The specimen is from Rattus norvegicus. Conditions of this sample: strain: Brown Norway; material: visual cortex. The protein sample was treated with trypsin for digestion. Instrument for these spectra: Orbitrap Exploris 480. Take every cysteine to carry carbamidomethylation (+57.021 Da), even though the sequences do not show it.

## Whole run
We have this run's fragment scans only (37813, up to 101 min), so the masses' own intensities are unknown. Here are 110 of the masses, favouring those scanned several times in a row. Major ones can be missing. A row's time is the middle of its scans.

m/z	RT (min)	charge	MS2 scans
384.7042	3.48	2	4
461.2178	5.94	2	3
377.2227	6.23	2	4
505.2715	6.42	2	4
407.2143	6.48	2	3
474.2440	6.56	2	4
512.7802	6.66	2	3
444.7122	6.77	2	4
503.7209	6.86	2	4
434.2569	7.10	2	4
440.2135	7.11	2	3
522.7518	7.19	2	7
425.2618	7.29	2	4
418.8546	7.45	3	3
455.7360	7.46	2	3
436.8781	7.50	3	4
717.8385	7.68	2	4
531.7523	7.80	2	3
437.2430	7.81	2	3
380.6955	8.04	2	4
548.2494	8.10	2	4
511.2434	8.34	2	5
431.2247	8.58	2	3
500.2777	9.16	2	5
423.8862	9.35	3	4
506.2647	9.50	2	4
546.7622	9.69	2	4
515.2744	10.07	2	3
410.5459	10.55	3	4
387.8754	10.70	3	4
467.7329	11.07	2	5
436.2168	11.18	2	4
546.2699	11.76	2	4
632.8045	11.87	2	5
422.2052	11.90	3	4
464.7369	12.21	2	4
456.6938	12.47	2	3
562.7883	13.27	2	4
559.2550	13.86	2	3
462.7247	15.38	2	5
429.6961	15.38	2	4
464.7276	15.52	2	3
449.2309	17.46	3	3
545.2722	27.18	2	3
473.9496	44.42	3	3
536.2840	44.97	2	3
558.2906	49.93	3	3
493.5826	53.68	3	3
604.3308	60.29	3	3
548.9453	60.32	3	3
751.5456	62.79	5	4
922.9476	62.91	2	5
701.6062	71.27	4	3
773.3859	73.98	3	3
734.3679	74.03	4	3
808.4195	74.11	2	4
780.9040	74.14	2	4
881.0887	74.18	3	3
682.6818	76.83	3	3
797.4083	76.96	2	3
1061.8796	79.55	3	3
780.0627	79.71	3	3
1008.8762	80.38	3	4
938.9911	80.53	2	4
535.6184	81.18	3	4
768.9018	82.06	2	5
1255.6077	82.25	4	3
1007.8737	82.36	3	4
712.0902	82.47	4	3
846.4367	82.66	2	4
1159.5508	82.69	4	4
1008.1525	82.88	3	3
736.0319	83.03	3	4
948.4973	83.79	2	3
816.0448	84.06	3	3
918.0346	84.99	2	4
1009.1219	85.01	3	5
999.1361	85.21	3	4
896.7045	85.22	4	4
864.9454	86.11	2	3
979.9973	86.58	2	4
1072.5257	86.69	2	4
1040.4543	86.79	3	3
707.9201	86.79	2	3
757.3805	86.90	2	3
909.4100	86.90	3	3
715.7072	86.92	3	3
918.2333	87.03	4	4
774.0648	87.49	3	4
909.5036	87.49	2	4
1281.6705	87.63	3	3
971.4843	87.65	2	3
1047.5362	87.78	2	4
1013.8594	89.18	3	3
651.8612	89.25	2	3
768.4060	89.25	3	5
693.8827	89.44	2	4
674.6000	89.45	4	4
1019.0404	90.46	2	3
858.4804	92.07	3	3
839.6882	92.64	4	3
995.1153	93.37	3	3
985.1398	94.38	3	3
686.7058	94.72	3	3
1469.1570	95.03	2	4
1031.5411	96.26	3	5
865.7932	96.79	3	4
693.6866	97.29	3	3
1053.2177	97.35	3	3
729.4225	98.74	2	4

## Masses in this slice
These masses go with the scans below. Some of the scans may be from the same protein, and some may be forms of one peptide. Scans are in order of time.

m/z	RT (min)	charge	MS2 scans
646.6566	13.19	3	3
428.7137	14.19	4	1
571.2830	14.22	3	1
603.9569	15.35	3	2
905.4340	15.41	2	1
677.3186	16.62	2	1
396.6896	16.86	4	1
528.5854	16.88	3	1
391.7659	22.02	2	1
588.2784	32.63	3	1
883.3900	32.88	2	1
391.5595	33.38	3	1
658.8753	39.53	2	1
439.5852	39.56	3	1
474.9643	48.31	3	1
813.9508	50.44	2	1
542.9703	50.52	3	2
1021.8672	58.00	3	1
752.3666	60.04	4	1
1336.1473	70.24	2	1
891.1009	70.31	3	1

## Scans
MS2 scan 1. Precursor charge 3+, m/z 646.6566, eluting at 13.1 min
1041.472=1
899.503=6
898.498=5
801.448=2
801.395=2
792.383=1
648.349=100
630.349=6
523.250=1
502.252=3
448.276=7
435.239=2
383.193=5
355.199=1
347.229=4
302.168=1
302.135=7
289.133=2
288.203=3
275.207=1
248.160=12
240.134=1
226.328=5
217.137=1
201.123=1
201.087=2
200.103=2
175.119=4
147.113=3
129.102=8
Annotation: 147.11 = y1; 275.21 = y2; 801.45 = y8; 898.50 = y9; 200.10 = b2; 129.10 = y1-H2O
Ranking:
1) AQEKSEHTEPPAAADTKK [0.90]
From: Na(+)/H(+) exchange regulatory cofactor NHE-RF1 (Nherf1, Q9JJ19)

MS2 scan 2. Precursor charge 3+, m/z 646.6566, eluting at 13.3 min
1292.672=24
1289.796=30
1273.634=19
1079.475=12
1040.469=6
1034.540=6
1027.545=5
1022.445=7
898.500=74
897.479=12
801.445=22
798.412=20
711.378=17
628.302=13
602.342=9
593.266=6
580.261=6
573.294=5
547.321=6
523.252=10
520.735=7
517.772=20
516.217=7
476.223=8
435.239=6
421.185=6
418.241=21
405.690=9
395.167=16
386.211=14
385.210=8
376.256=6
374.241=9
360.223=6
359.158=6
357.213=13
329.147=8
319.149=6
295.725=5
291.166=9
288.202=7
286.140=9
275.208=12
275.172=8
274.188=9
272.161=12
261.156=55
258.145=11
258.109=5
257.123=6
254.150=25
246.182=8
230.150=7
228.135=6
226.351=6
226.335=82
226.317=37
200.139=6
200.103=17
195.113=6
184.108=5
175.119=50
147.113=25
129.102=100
Same precursor as scan 1 and at about the same time. Shared peaks include that scan's b2, y1, y2, y8 and y9.
Annotation: 147.11 = y1; 275.21 = y2; 376.26 = y3; 801.45 = y8; 898.50 = y9; 1027.55 = y10; 200.10 = b2; 329.15 = b3; 405.69 = b7 2+; 1040.47 = b9; 520.74 = b9 2+; 129.10 = y1-H2O; 1022.45 = b9-H2O
Ranking:
1) AQEKSEHTEPPAAADTKK [0.99]
From: Na(+)/H(+) exchange regulatory cofactor NHE-RF1 (Nherf1, Q9JJ19)

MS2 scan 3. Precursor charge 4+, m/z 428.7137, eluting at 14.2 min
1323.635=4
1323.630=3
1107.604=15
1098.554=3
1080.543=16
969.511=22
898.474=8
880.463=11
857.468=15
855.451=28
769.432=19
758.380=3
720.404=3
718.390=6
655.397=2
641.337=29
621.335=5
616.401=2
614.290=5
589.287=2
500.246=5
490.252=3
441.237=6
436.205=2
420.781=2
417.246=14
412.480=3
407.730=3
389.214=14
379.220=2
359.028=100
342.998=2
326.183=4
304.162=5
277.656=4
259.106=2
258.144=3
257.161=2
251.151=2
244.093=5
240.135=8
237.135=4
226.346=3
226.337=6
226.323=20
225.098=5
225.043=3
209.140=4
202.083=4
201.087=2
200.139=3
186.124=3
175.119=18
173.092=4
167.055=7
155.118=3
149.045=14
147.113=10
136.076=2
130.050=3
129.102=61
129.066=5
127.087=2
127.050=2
Annotation: 175.12 = y1; 304.16 = y2; 417.25 = y3; 277.66 = y4 2+; 641.34 = y5; 769.43 = y6; 898.47 = y7; 969.51 = y8; 1098.55 = y9; 200.14 = b2; 257.16 = b3; 500.25 = b5; 614.29 = b6; 880.46 = y7-H2O; 1080.54 = y9-H2O; 1323.63 = y11-NH3; 240.14 = b3-NH3; 244.09 = AGD internal
Ranking:
1) KAGDQNEAEKSHLER [0.99]
From: Na(+)/H(+) exchange regulatory cofactor NHE-RF1 (Nherf1, Q9JJ19)

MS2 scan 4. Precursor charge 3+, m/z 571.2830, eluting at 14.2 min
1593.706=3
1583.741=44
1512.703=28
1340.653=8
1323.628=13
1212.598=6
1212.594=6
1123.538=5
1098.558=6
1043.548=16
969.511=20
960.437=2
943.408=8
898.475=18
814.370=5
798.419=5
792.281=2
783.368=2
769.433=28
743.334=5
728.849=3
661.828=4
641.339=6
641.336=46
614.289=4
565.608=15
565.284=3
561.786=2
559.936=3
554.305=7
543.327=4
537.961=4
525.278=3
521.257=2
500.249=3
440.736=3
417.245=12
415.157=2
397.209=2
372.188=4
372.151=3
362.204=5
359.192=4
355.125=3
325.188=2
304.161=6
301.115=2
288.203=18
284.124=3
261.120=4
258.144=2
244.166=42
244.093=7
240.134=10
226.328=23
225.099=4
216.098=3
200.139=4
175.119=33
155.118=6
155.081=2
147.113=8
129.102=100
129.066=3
Same neutral mass as scan 3, in a different charge state and at about the same time. Shared peaks include that scan's y1, y2, y3, y5, y6, y7, y8 and y9.
Annotation: 175.12 = y1; 304.16 = y2; 417.25 = y3; 554.31 = y4; 641.34 = y5; 769.43 = y6; 898.48 = y7; 969.51 = y8; 1098.56 = y9; 1212.60 = y10; 1340.65 = y11; 1512.70 = y13; 1583.74 = y14; 200.14 = b2; 372.19 = b4; 500.25 = b5; 614.29 = b6; 743.33 = b7; 814.37 = b8; 943.41 = b9; 440.74 = y7-H2O 2+; 1323.63 = y11-NH3; 661.83 = y11-H2O 2+; 783.37 = y14-H2O 2+; 240.13 = b3-NH3; 565.28 = parent-H2O 3+; 565.61 = parent-NH3 3+; 129.07 = AG internal; 216.10 = DQ-CO internal; 225.10 = SH internal; 244.09 = DQ internal; 258.14 = EK internal; 301.12 = GDQ internal; 372.15 = QNE internal; 415.16 = GDQN internal
Ranking:
1) KAGDQNEAEKSHLER [0.99]
From: Na(+)/H(+) exchange regulatory cofactor NHE-RF1 (Nherf1, Q9JJ19)

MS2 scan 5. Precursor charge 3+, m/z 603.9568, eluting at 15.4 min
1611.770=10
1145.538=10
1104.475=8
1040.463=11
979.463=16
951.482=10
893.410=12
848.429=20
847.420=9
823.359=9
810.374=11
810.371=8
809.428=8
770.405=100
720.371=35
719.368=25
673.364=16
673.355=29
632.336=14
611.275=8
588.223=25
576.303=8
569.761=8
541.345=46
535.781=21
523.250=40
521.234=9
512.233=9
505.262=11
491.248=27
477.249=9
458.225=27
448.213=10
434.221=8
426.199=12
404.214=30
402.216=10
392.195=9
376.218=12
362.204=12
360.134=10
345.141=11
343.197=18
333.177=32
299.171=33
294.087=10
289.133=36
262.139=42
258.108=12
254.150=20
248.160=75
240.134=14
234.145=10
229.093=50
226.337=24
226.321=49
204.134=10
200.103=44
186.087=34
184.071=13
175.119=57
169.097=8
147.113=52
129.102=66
Against scan 1, the neutral mass is about 128.10 Da lighter. Recurring here: that scan's b2 and y1. Shifted by that mass: that scan's y8 to 673.36 (y7 here), y9 to 770.41 (y8 here).
Annotation: 147.11 = y1; 248.16 = y2; 434.22 = y4; 505.26 = y5; 576.30 = y6; 673.36 = y7; 770.41 = y8; 200.10 = b2; 810.37 = b7; 1040.46 = b9; 129.10 = y1-H2O; 893.41 = b8-H2O; 240.13 = PAA internal; 258.11 = AAD internal; 426.20 = PAAAD internal; 523.25 = PPAAAD internal
Ranking:
1) AQEKSEHTEPPAAADTK [0.99]
From: Na(+)/H(+) exchange regulatory cofactor NHE-RF1 (Nherf1, Q9JJ19)
Looks chimeric with: NNMQSGVNNTK/2 at m/z 603.78, with 229.09 = b2; 360.13 = b3; 362.20 = y3; 632.34 = y6; 719.37 = y7

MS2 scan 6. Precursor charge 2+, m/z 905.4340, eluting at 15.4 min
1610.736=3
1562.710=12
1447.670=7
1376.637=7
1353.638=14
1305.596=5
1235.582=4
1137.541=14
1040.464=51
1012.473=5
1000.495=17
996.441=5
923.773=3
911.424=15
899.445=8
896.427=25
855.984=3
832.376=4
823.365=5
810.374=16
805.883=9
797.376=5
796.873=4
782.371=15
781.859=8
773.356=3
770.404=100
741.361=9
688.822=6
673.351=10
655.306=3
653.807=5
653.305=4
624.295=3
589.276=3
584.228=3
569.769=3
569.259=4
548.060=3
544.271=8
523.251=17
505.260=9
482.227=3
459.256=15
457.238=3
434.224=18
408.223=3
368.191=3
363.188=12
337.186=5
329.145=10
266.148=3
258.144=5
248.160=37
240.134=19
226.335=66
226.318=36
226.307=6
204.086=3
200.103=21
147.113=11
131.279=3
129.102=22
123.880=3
The same neutral mass as scan 5, in a different charge state and at about the same time. The peaks in common include that scan's b7, b9, y1, y2, y4, y5, y7 and y8.
Annotation: 147.11 = y1; 248.16 = y2; 363.19 = y3; 434.22 = y4; 505.26 = y5; 673.35 = y7; 770.40 = y8; 899.45 = y9; 1000.50 = y10; 1137.54 = y11; 1353.64 = y13; 741.36 = y14 2+; 1610.74 = y15; 805.88 = y15 2+; 200.10 = b2; 329.15 = b3; 457.24 = b4; 544.27 = b5; 810.37 = b7; 911.42 = b8; 1040.46 = b9; 569.26 = b10 2+; 1305.60 = b12; 653.31 = b12 2+; 1376.64 = b13; 688.82 = b13 2+; 1447.67 = b14; 1562.71 = b15; 781.86 = b15 2+; 832.38 = b16 2+; 129.10 = y1-H2O; 796.87 = y15-H2O 2+; 797.38 = y15-NH3 2+; 655.31 = b6-H2O; 773.36 = b15-NH3 2+; 823.37 = b16-H2O 2+; 1012.47 = a9; 896.43 = parent-H2O 2+; 240.13 = PAA internal; 258.14 = EK internal; 266.15 = PPA internal; 337.19 = PPAA internal; 408.22 = PPAAA internal; 523.25 = PPAAAD internal; 653.81 = b12 2+ isotope
Ranking:
1) AQEKSEHTEPPAAADTK [0.99]
From: Na(+)/H(+) exchange regulatory cofactor NHE-RF1 (Nherf1, Q9JJ19)

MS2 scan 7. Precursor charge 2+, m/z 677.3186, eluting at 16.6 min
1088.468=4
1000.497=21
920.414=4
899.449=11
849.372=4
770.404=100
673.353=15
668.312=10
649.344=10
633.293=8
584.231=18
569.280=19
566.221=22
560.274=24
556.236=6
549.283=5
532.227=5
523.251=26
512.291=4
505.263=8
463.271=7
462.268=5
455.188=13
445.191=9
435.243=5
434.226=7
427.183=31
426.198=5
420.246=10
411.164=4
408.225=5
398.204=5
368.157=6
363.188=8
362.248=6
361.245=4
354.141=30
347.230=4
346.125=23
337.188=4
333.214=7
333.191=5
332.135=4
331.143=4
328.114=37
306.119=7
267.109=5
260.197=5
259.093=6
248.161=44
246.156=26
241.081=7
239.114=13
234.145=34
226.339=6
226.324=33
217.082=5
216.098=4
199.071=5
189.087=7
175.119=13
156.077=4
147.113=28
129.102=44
Compared with scan 5, the neutral mass is about 456.23 Da lighter. Shared peaks include that scan's y1, y2, y4, y5, y7 and y8. Shifted by that mass: that scan's b7 to 354.14 (b3 here), b9 to 584.23 (b5 here).
Annotation: 147.11 = y1; 248.16 = y2; 363.19 = y3; 434.23 = y4; 505.26 = y5; 673.35 = y7; 770.40 = y8; 899.45 = y9; 1000.50 = y10; 569.28 = y11 2+; 217.08 = b2; 354.14 = b3; 455.19 = b4; 584.23 = b5; 849.37 = b8; 920.41 = b9; 129.10 = y1-H2O; 560.27 = y11-H2O 2+; 199.07 = b2-H2O; 566.22 = b5-H2O; 1088.47 = b11-H2O; 189.09 = a2; 556.24 = a5; 668.31 = parent-H2O 2+; 239.11 = HT internal; 267.11 = EH internal; 337.19 = PPAA internal; 368.16 = EHT internal; 408.23 = PPAAA internal; 426.20 = PAAAD internal; 523.25 = PPAAAD internal
Ranking:
1) SEHTEPPAAADTK [0.99]
From: Na(+)/H(+) exchange regulatory cofactor NHE-RF1 (Nherf1, Q9JJ19)

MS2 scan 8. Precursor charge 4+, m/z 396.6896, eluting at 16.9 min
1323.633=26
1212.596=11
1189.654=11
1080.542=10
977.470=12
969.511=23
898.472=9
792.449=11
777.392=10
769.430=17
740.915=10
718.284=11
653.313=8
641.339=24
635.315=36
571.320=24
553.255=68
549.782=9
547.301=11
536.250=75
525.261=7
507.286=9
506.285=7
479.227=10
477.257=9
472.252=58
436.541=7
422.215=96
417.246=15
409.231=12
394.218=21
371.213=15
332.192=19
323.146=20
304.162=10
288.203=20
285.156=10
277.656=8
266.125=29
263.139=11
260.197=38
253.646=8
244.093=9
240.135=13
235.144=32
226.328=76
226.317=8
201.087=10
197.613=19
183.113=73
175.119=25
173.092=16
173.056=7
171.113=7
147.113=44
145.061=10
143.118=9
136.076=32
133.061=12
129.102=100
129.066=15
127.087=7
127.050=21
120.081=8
Relative to scan 3, this peptide measures about 128.10 Da lighter. Recurring here: that scan's y1, y2, y3, y4 2+, y5, y6, y7 and y8. Moved by the same mass: scan 3's b3 to 129.07 (b2 here).
Annotation: 175.12 = y1; 304.16 = y2; 417.25 = y3; 277.66 = y4 2+; 641.34 = y5; 769.43 = y6; 898.47 = y7; 969.51 = y8; 549.78 = y9 2+; 1212.60 = y10; 129.07 = b2; 244.09 = b3; 1080.54 = y9-H2O; 1323.63 = y11-NH3
Ranking:
1) AGDQNEAEKSHLER [0.90]
From: Na(+)/H(+) exchange regulatory cofactor NHE-RF1 (Nherf1, Q9JJ19)

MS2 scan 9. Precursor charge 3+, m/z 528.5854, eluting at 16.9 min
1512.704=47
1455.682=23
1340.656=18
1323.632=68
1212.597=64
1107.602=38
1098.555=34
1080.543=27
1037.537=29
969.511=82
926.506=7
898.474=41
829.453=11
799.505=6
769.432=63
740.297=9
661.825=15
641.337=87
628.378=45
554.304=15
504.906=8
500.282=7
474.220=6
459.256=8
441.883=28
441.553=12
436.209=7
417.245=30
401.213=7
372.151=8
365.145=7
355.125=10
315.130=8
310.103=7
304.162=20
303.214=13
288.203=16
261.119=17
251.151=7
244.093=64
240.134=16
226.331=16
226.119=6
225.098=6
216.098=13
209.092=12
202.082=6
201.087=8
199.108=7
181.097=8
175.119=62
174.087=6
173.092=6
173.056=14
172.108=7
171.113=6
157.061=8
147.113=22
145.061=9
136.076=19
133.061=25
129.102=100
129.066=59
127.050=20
Same neutral mass as scan 8, at another charge and at about the same time. Recurring here: scan 8's y1, y2, y3, y5, y6, y7, y8 and y10.
Annotation: 175.12 = y1; 304.16 = y2; 417.25 = y3; 554.30 = y4; 641.34 = y5; 769.43 = y6; 898.47 = y7; 969.51 = y8; 1098.56 = y9; 1212.60 = y10; 1340.66 = y11; 1455.68 = y12; 1512.70 = y13; 504.91 = y13 3+; 129.07 = b2; 244.09 = b3; 372.15 = b4; 1080.54 = y9-H2O; 1323.63 = y11-NH3; 661.83 = y11-H2O 2+; 355.13 = b4-NH3; 216.10 = a3; 145.06 = GD-CO internal; 173.06 = GD internal; 173.09 = EA-CO internal; 201.09 = EA internal; 225.10 = SH internal; 251.15 = HL internal; 315.13 = NEA internal
Ranking:
1) AGDQNEAEKSHLER [0.99]
From: Na(+)/H(+) exchange regulatory cofactor NHE-RF1 (Nherf1, Q9JJ19)

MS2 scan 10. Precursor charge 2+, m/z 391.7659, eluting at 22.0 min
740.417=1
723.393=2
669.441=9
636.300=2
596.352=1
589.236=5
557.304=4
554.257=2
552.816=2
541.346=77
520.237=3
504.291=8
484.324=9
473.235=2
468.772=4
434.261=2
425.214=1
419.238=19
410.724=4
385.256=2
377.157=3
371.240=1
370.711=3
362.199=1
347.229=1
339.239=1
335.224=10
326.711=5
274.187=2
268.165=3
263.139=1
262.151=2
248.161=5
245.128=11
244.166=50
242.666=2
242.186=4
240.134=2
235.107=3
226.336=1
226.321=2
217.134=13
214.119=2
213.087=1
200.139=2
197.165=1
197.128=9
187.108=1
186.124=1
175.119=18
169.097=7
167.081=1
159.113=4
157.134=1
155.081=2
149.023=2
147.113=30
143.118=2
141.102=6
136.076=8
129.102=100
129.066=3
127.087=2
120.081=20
Annotation: 175.12 = y1; 274.19 = y2; 484.32 = y4; 242.67 = y4 2+; 541.35 = y5; 669.44 = y6; 335.22 = y6 2+; 242.19 = b2; 326.71 = y6-NH3 2+; 268.17 = GPL internal
Ranking:
1) LKGPLVR [0.60]
2) none of these [0.40]

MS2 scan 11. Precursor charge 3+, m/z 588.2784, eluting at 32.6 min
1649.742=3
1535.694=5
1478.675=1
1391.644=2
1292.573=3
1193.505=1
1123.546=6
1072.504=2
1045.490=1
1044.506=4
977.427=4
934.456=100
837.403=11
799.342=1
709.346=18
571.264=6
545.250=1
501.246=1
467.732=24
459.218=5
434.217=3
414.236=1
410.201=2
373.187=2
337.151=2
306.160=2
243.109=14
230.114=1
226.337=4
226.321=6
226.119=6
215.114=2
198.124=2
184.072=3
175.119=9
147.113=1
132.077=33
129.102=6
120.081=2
Annotation: 175.12 = y1; 977.43 = y8; 1193.51 = y10; 1292.57 = y11; 1391.64 = y12; 1478.68 = y13; 1535.69 = y14; 1649.74 = y15; 373.19 = y3-H2O
Ranking:
1) LNGSVVTDGEREDSER [0.90]
From: Tubulin-specific chaperone cofactor E-like protein (Tbcel, Q5PQJ7)
Looks chimeric with: NQPQFQQMR/2 at m/z 588.78, with 243.11 = b2; 306.16 = y2; 434.22 = y3; 709.35 = y5; 837.40 = y6; 934.46 = y7

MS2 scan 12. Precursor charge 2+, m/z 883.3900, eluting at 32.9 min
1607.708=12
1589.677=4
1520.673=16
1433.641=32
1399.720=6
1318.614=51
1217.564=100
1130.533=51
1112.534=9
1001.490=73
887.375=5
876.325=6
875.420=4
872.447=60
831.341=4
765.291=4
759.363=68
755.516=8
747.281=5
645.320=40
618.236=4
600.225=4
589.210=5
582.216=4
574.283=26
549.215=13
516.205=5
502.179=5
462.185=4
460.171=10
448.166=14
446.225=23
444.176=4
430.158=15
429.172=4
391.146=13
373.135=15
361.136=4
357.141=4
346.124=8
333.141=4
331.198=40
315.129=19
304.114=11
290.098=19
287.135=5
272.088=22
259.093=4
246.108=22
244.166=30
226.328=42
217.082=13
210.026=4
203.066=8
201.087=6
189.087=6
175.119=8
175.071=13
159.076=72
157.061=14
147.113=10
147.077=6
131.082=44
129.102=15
Annotation: 147.11 = y1; 244.17 = y2; 331.20 = y3; 446.23 = y4; 574.28 = y5; 645.32 = y6; 759.36 = y7; 872.45 = y8; 1001.49 = y9; 1130.53 = y10; 1217.56 = y11; 1318.61 = y12; 1433.64 = y13; 1520.67 = y14; 1607.71 = y15; 159.08 = b2; 246.11 = b3; 333.14 = b4; 448.17 = b5; 549.22 = b6; 765.29 = b8; 129.10 = y1-H2O; 315.13 = b4-H2O; 430.16 = b5-H2O; 618.24 = b7-H2O; 747.28 = b8-H2O; 876.33 = b9-H2O; 131.08 = a2; 147.08 = SS-CO internal; 157.06 = SS-H2O internal; 175.07 = SS internal; 189.09 = TS internal; 203.07 = SD internal; 217.08 = DT internal; 259.09 = EE internal; 272.09 = SSD-H2O internal; 290.10 = SSD internal; 304.11 = SDT internal; 346.12 = SEE internal; 361.14 = ASSD internal; 391.15 = SSDT internal; 429.17 = NAQD internal
Ranking:
1) SASSDTSEELNAQDSPK [0.99]
From: Na(+)/H(+) exchange regulatory cofactor NHE-RF1 (Nherf1, Q9JJ19)

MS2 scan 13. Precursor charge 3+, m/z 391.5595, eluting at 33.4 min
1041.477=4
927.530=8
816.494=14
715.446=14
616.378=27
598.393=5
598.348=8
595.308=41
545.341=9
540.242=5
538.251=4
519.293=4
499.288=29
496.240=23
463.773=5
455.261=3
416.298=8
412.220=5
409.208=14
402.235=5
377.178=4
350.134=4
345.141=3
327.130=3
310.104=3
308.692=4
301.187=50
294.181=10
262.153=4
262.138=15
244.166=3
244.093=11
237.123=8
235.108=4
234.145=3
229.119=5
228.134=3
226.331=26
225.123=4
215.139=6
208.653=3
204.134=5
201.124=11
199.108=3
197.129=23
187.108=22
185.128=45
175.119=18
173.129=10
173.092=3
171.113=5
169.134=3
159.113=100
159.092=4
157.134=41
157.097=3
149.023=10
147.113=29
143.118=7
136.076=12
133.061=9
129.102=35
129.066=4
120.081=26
Annotation: 175.12 = y1; 416.30 = y3; 208.65 = y3 2+; 545.34 = y4; 616.38 = y5; 308.69 = y5 2+; 715.45 = y6; 816.49 = y7; 229.12 = b2; 927.53 = y8-NH3; 463.77 = y8-H2O 2+; 201.12 = a2
Ranking:
1) LDQTVAELKR [0.99]
From: Tubulin-specific chaperone cofactor E-like protein (Tbcel, Q5PQJ7)

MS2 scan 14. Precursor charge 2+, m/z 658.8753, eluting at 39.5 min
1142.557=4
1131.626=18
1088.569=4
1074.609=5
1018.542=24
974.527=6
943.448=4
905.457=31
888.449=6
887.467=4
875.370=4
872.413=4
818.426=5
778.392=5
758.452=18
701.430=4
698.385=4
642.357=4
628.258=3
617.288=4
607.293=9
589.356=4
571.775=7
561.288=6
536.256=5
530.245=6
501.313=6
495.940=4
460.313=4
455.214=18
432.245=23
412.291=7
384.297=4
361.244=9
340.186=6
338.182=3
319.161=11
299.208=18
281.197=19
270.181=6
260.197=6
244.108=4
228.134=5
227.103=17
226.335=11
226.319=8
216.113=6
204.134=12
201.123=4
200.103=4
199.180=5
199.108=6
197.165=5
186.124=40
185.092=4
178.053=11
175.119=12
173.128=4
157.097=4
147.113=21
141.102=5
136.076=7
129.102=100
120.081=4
Annotation: 147.11 = y1; 260.20 = y2; 361.24 = y3; 460.31 = y4; 589.36 = y5; 818.43 = y7; 905.46 = y8; 1018.54 = y9; 1131.63 = y10; 186.12 = b2; 299.21 = b3; 412.29 = b4; 129.10 = y1-H2O; 281.20 = b3-H2O; 384.30 = a4
Ranking:
1) GKLLSNDEVTIK [0.99]
From: RCG52996, isoform CRA_a (Tfg, Q6AYR1)
Looks chimeric with: KEEREAEAQAAMEANSEGSLTRPK/4 at m/z 658.82, with 501.31 = y4; 701.43 = y6; 758.45 = y7; 872.41 = b7; 943.45 = b8; 974.53 = y9; 1088.57 = y10

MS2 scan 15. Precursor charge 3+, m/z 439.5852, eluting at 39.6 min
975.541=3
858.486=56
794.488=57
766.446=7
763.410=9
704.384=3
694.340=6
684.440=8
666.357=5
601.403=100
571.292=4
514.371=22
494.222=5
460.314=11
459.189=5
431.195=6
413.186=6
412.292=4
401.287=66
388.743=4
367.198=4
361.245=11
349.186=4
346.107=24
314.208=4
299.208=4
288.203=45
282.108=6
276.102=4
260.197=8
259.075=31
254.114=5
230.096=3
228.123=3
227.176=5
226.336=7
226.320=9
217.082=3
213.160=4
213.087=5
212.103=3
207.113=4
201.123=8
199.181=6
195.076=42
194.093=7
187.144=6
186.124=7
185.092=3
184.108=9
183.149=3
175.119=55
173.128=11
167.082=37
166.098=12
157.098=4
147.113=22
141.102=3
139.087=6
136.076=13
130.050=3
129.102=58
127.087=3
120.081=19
The same neutral mass as scan 14, in a different charge state and at about the same time. Shared peaks include scan 14's b2, b3, b4, y1, y2, y3 and y4.
Annotation: 147.11 = y1; 260.20 = y2; 361.25 = y3; 460.31 = y4; 704.38 = y6; 186.12 = b2; 299.21 = b3; 412.29 = b4; 129.10 = y1-H2O; 141.10 = b3-H2O 2+
Ranking:
1) GKLLSNDEVTIK [0.90]
From: RCG52996, isoform CRA_a (Tfg, Q6AYR1)

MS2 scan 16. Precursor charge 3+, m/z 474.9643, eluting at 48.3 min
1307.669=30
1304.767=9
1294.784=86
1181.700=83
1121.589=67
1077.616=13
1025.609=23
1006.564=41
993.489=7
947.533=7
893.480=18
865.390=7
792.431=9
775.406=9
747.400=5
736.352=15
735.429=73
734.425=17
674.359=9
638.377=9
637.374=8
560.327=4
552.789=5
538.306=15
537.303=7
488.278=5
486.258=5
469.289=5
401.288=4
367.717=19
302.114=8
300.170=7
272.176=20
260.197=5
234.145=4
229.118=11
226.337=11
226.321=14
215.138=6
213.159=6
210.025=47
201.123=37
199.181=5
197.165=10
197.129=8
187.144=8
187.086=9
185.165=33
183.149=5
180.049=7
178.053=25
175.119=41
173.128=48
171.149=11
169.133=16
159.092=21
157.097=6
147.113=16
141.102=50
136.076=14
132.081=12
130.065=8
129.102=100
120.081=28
Annotation: 175.12 = y1; 401.29 = y3; 1025.61 = y8; 1181.70 = y10; 1294.78 = y11; 141.10 = b3-H2O 2+; 469.29 = parent-NH3 3+
Ranking:
1) KLGVPIREELLR [0.90]
From: Na(+)/H(+) exchange regulatory cofactor NHE-RF1 (Nherf1, Q9JJ19)
Looks chimeric with: LWDLTTGTTTRR/3 at m/z 474.26, with 300.17 = b2; 792.43 = y7; 893.48 = y8; 1006.56 = y9; 1121.59 = y10; 1307.67 = y11

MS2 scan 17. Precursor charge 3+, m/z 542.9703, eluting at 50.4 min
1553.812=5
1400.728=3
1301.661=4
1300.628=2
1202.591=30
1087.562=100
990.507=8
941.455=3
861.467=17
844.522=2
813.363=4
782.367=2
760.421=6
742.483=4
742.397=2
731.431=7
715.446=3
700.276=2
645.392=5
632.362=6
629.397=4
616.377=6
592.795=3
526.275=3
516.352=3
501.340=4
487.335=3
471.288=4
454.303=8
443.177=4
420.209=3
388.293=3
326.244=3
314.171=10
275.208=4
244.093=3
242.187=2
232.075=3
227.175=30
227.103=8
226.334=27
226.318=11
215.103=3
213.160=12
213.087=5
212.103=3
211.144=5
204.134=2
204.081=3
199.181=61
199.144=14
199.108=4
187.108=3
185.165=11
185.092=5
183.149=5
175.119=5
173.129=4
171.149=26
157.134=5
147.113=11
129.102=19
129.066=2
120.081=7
Annotation: 147.11 = y1; 275.21 = y2; 388.29 = y3; 516.35 = y4; 645.39 = y5; 760.42 = y6; 861.47 = y7; 990.51 = y8; 1087.56 = y9; 1202.59 = y10; 1301.66 = y11; 1400.73 = y12; 227.18 = b2; 326.24 = b3; 129.10 = y1-H2O; 592.80 = y10-H2O 2+; 199.18 = a2; 171.15 = VV-CO internal; 185.09 = DP-CO internal; 185.17 = LV-CO internal; 187.11 = VD-CO internal; 199.11 = PE-CO internal; 199.14 = VV internal; 213.09 = DP internal; 213.16 = LV internal; 215.10 = VD internal; 227.10 = PE internal; 242.19 = LK internal; 314.17 = VVD internal; 443.18 = DPET internal; 700.28 = PETDEQ internal
Ranking:
1) LLVVDPETDEQLKK [0.99]
From: Na(+)/H(+) exchange regulatory cofactor NHE-RF1 (Nherf1, Q9JJ19)

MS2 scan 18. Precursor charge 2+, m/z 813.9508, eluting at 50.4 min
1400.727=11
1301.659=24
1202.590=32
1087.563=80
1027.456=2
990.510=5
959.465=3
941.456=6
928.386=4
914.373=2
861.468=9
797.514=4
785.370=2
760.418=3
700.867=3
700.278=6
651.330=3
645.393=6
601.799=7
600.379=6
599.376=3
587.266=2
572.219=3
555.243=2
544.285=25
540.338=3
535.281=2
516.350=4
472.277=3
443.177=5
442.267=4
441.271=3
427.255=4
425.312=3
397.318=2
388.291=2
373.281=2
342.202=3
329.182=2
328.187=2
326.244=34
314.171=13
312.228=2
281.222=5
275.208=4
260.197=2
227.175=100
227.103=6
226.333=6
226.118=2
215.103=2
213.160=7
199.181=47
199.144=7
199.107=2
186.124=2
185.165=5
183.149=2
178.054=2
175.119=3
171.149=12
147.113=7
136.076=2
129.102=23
Same neutral mass as scan 17, in a different charge state and at about the same time. Shared peaks include that scan's y5, y6, y7, y8, y9, y10, y11 and y12.
Annotation: 147.11 = y1; 275.21 = y2; 388.29 = y3; 516.35 = y4; 645.39 = y5; 760.42 = y6; 861.47 = y7; 990.51 = y8; 1087.56 = y9; 544.29 = y9 2+; 1202.59 = y10; 601.80 = y10 2+; 1301.66 = y11; 651.33 = y11 2+; 1400.73 = y12; 700.87 = y12 2+; 227.18 = b2; 326.24 = b3; 425.31 = b4; 540.34 = b5; 129.10 = y1-H2O; 535.28 = y9-H2O 2+; 199.18 = a2; 397.32 = a4; 171.15 = VV-CO internal; 185.17 = LV-CO internal; 199.11 = PE-CO internal; 199.14 = VV internal; 213.16 = LV internal; 215.10 = VD internal; 227.10 = PE internal; 312.23 = LVV internal; 314.17 = VVD internal; 427.26 = LVVD internal; 443.18 = DPET internal; 572.22 = PETDE internal; 700.28 = PETDEQ internal
Ranking:
1) LLVVDPETDEQLKK [0.99]
From: Na(+)/H(+) exchange regulatory cofactor NHE-RF1 (Nherf1, Q9JJ19)

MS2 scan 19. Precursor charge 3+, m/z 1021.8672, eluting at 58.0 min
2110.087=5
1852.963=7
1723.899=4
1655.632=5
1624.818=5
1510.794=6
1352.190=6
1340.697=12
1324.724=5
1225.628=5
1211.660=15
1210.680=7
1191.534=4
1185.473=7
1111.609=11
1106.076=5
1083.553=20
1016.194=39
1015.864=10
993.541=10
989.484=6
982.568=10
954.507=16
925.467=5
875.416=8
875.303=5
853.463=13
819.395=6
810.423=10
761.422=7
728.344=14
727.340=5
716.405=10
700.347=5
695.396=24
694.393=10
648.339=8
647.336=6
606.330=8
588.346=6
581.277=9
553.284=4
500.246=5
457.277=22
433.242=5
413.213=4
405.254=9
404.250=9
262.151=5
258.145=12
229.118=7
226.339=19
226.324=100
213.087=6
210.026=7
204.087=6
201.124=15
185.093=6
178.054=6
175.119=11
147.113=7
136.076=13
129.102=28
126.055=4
Annotation: 175.12 = y1; 262.15 = y2; 588.35 = y5; 716.41 = y6; 853.46 = y7; 954.51 = y8; 1083.55 = y9; 1211.66 = y10; 606.33 = y10 2+; 1340.70 = y11; 1225.63 = y21 2+; 258.15 = b3; 982.57 = b10; 1111.61 = b11; 1210.68 = b12; 1324.72 = b13; 1510.79 = b15; 1624.82 = b16; 1723.90 = b17; 1852.96 = b18; 2110.09 = b20; 1106.08 = b21 2+; 1352.19 = b25 2+; 433.24 = b9-H2O 2+; 1015.86 = parent-H2O 3+; 1016.19 = parent-NH3 3+
Ranking:
1) SGLLAGDRLVEVNGENVEKETHQQVVSR [0.99]
From: Na(+)/H(+) exchange regulatory cofactor NHE-RF1 (Nherf1, Q9JJ19)

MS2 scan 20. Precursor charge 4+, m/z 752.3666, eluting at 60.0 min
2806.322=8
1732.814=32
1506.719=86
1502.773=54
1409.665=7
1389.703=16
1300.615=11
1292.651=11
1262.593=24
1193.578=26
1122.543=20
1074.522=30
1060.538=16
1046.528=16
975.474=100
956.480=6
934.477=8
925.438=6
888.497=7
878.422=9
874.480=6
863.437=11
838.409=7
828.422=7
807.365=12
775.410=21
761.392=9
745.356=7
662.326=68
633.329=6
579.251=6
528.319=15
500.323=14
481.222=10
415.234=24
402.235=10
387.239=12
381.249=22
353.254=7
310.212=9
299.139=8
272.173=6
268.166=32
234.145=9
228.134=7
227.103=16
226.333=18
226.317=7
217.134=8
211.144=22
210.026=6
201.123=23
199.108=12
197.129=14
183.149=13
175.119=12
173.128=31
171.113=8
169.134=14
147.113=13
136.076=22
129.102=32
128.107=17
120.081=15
Annotation: 175.12 = y1; 633.33 = y5; 761.39 = y6; 874.48 = y7; 1060.54 = y9; 1262.59 = y11; 1409.67 = y12; 1506.72 = y13; 1732.81 = y15; 2806.32 = y25; 201.12 = b2; 745.36 = y13-NH3 2+; 173.13 = a2; 268.17 = GPL internal; 579.25 = PSQEH internal; 120.08 = F immonium
Ranking:
1) VTPSQEHLDGPLPEPFSN(+0.98)GEIQKENSR [0.85]
2) none of these [0.15]
From: Na(+)/H(+) exchange regulatory cofactor NHE-RF1 (Nherf1, Q9JJ19)

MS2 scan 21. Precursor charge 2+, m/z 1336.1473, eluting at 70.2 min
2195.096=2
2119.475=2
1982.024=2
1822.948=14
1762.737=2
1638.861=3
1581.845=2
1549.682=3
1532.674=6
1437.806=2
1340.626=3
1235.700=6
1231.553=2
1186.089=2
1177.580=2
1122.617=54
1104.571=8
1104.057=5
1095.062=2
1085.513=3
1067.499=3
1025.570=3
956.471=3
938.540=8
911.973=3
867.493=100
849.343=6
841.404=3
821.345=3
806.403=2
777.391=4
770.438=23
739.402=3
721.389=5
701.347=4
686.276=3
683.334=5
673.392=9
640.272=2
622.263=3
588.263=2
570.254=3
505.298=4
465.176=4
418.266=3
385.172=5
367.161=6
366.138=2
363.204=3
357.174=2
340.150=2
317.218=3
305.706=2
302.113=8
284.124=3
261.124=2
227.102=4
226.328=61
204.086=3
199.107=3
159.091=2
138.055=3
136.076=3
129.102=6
Annotation: 317.22 = y3; 418.27 = y4; 505.30 = y5; 673.39 = y7; 770.44 = y8; 867.49 = y9; 938.54 = y10; 1025.57 = y11; 1122.62 = y12; 1235.70 = y13; 1437.81 = y15; 1581.85 = y17; 1638.86 = y18; 1822.95 = y20; 911.97 = y20 2+; 1104.06 = y24 2+; 302.11 = b2; 465.18 = b3; 849.34 = b7; 1549.68 = b15; 129.10 = y1-H2O; 1095.06 = y24-H2O 2+; 821.35 = a7; 199.11 = TP internal; 227.10 = PE internal; 261.12 = YP internal; 284.12 = PEG internal; 357.17 = PAST internal; 363.20 = APPP internal; 385.17 = PEGT internal; 136.08 = Y immonium; 159.09 = W immonium
Ranking:
1) WDYPEGTPSGGSTTLPSAPPPASTGLK [0.99]
From: RCG38952, isoform CRA_a (Nbdy, A6KL49)

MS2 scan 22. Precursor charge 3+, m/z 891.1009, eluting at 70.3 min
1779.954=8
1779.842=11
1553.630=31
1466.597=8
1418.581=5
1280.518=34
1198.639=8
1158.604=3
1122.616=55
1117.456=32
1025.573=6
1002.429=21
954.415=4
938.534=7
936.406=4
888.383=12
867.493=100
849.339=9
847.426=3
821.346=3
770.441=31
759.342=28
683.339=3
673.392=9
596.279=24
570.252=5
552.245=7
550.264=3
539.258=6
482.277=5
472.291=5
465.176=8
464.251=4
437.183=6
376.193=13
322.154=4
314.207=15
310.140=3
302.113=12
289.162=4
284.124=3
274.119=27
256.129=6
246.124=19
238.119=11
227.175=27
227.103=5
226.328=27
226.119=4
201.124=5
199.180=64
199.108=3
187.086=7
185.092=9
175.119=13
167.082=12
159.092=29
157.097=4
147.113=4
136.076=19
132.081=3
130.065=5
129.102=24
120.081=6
Same neutral mass as scan 21, in a different charge state and at about the same time. Shared peaks include scan 21's b3, b7, y7, y8, y9, y10, y11 and y12.
Annotation: 147.11 = y1; 673.39 = y7; 770.44 = y8; 867.49 = y9; 938.53 = y10; 1025.57 = y11; 1122.62 = y12; 302.11 = b2; 465.18 = b3; 849.34 = b7; 129.10 = y1-H2O; 201.12 = y4-NH3 2+; 1418.58 = b14-H2O; 274.12 = a2; 437.18 = a3; 821.35 = a7; 238.12 = GTP-H2O internal; 256.13 = GTP internal; 284.12 = PEG internal; 136.08 = Y immonium; 159.09 = W immonium
Ranking:
1) WDYPEGTPSGGSTTLPSAPPPASTGLK [0.90]
From: RCG38952, isoform CRA_a (Nbdy, A6KL49)
Looks chimeric with: LISWYDNEYGYSNR/2 at m/z 890.40, with 175.12 = y1; 227.18 = b2; 289.16 = y2; 314.21 = b3; 376.19 = y3; 539.26 = y4; 596.28 = y5; 759.34 = y6; 888.38 = y7; 1002.43 = y8; 1117.46 = y9; 1280.52 = y10; 1466.60 = y11; 1553.63 = y12

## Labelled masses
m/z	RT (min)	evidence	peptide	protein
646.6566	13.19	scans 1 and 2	AQEKSEHTEPPAAADTKK	Nherf1
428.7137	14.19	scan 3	KAGDQNEAEKSHLER	Nherf1
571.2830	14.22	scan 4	KAGDQNEAEKSHLER	Nherf1
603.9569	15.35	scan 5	AQEKSEHTEPPAAADTK	Nherf1
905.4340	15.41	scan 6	AQEKSEHTEPPAAADTK	Nherf1
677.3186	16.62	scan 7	SEHTEPPAAADTK	Nherf1
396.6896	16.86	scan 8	AGDQNEAEKSHLER	Nherf1
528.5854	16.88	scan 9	AGDQNEAEKSHLER	Nherf1
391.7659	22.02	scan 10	LKGPLVR (uncertain)	-
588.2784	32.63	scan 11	LNGSVVTDGEREDSER	Tbcel
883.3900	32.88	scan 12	SASSDTSEELNAQDSPK	Nherf1
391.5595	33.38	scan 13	LDQTVAELKR	Tbcel
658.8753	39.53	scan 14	GKLLSNDEVTIK	Tfg
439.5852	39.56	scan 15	GKLLSNDEVTIK	Tfg
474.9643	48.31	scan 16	KLGVPIREELLR	Nherf1
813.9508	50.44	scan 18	LLVVDPETDEQLKK	Nherf1
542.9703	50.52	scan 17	LLVVDPETDEQLKK	Nherf1
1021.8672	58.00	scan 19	SGLLAGDRLVEVNGENVEKETHQQVVSR	Nherf1
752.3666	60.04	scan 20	VTPSQEHLDGPLPEPFSN(+0.98)GEIQKENSR	Nherf1
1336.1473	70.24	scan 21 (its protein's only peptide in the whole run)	WDYPEGTPSGGSTTLPSAPPPASTGLK	Nbdy (rests on one peptide)
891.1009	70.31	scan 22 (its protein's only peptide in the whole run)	WDYPEGTPSGGSTTLPSAPPPASTGLK	Nbdy (rests on one peptide)

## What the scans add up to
- Scans 1, 2, 3, 4, 5, 6, 7, 8, 9, 12, 16, 17, 18, 19 and 20: 10 peptides of Na(+)/H(+) exchange regulatory cofactor NHE-RF1 (Nherf1, Q9JJ19). These scans cover residues 51-78, 88-144, 241-267 and 285-301 of its 356 residues.
- Scans 11 and 13: 2 peptides of Tubulin-specific chaperone cofactor E-like protein (Tbcel, Q5PQJ7). These scans cover residues 287-302 and 361-370 of its 424 residues.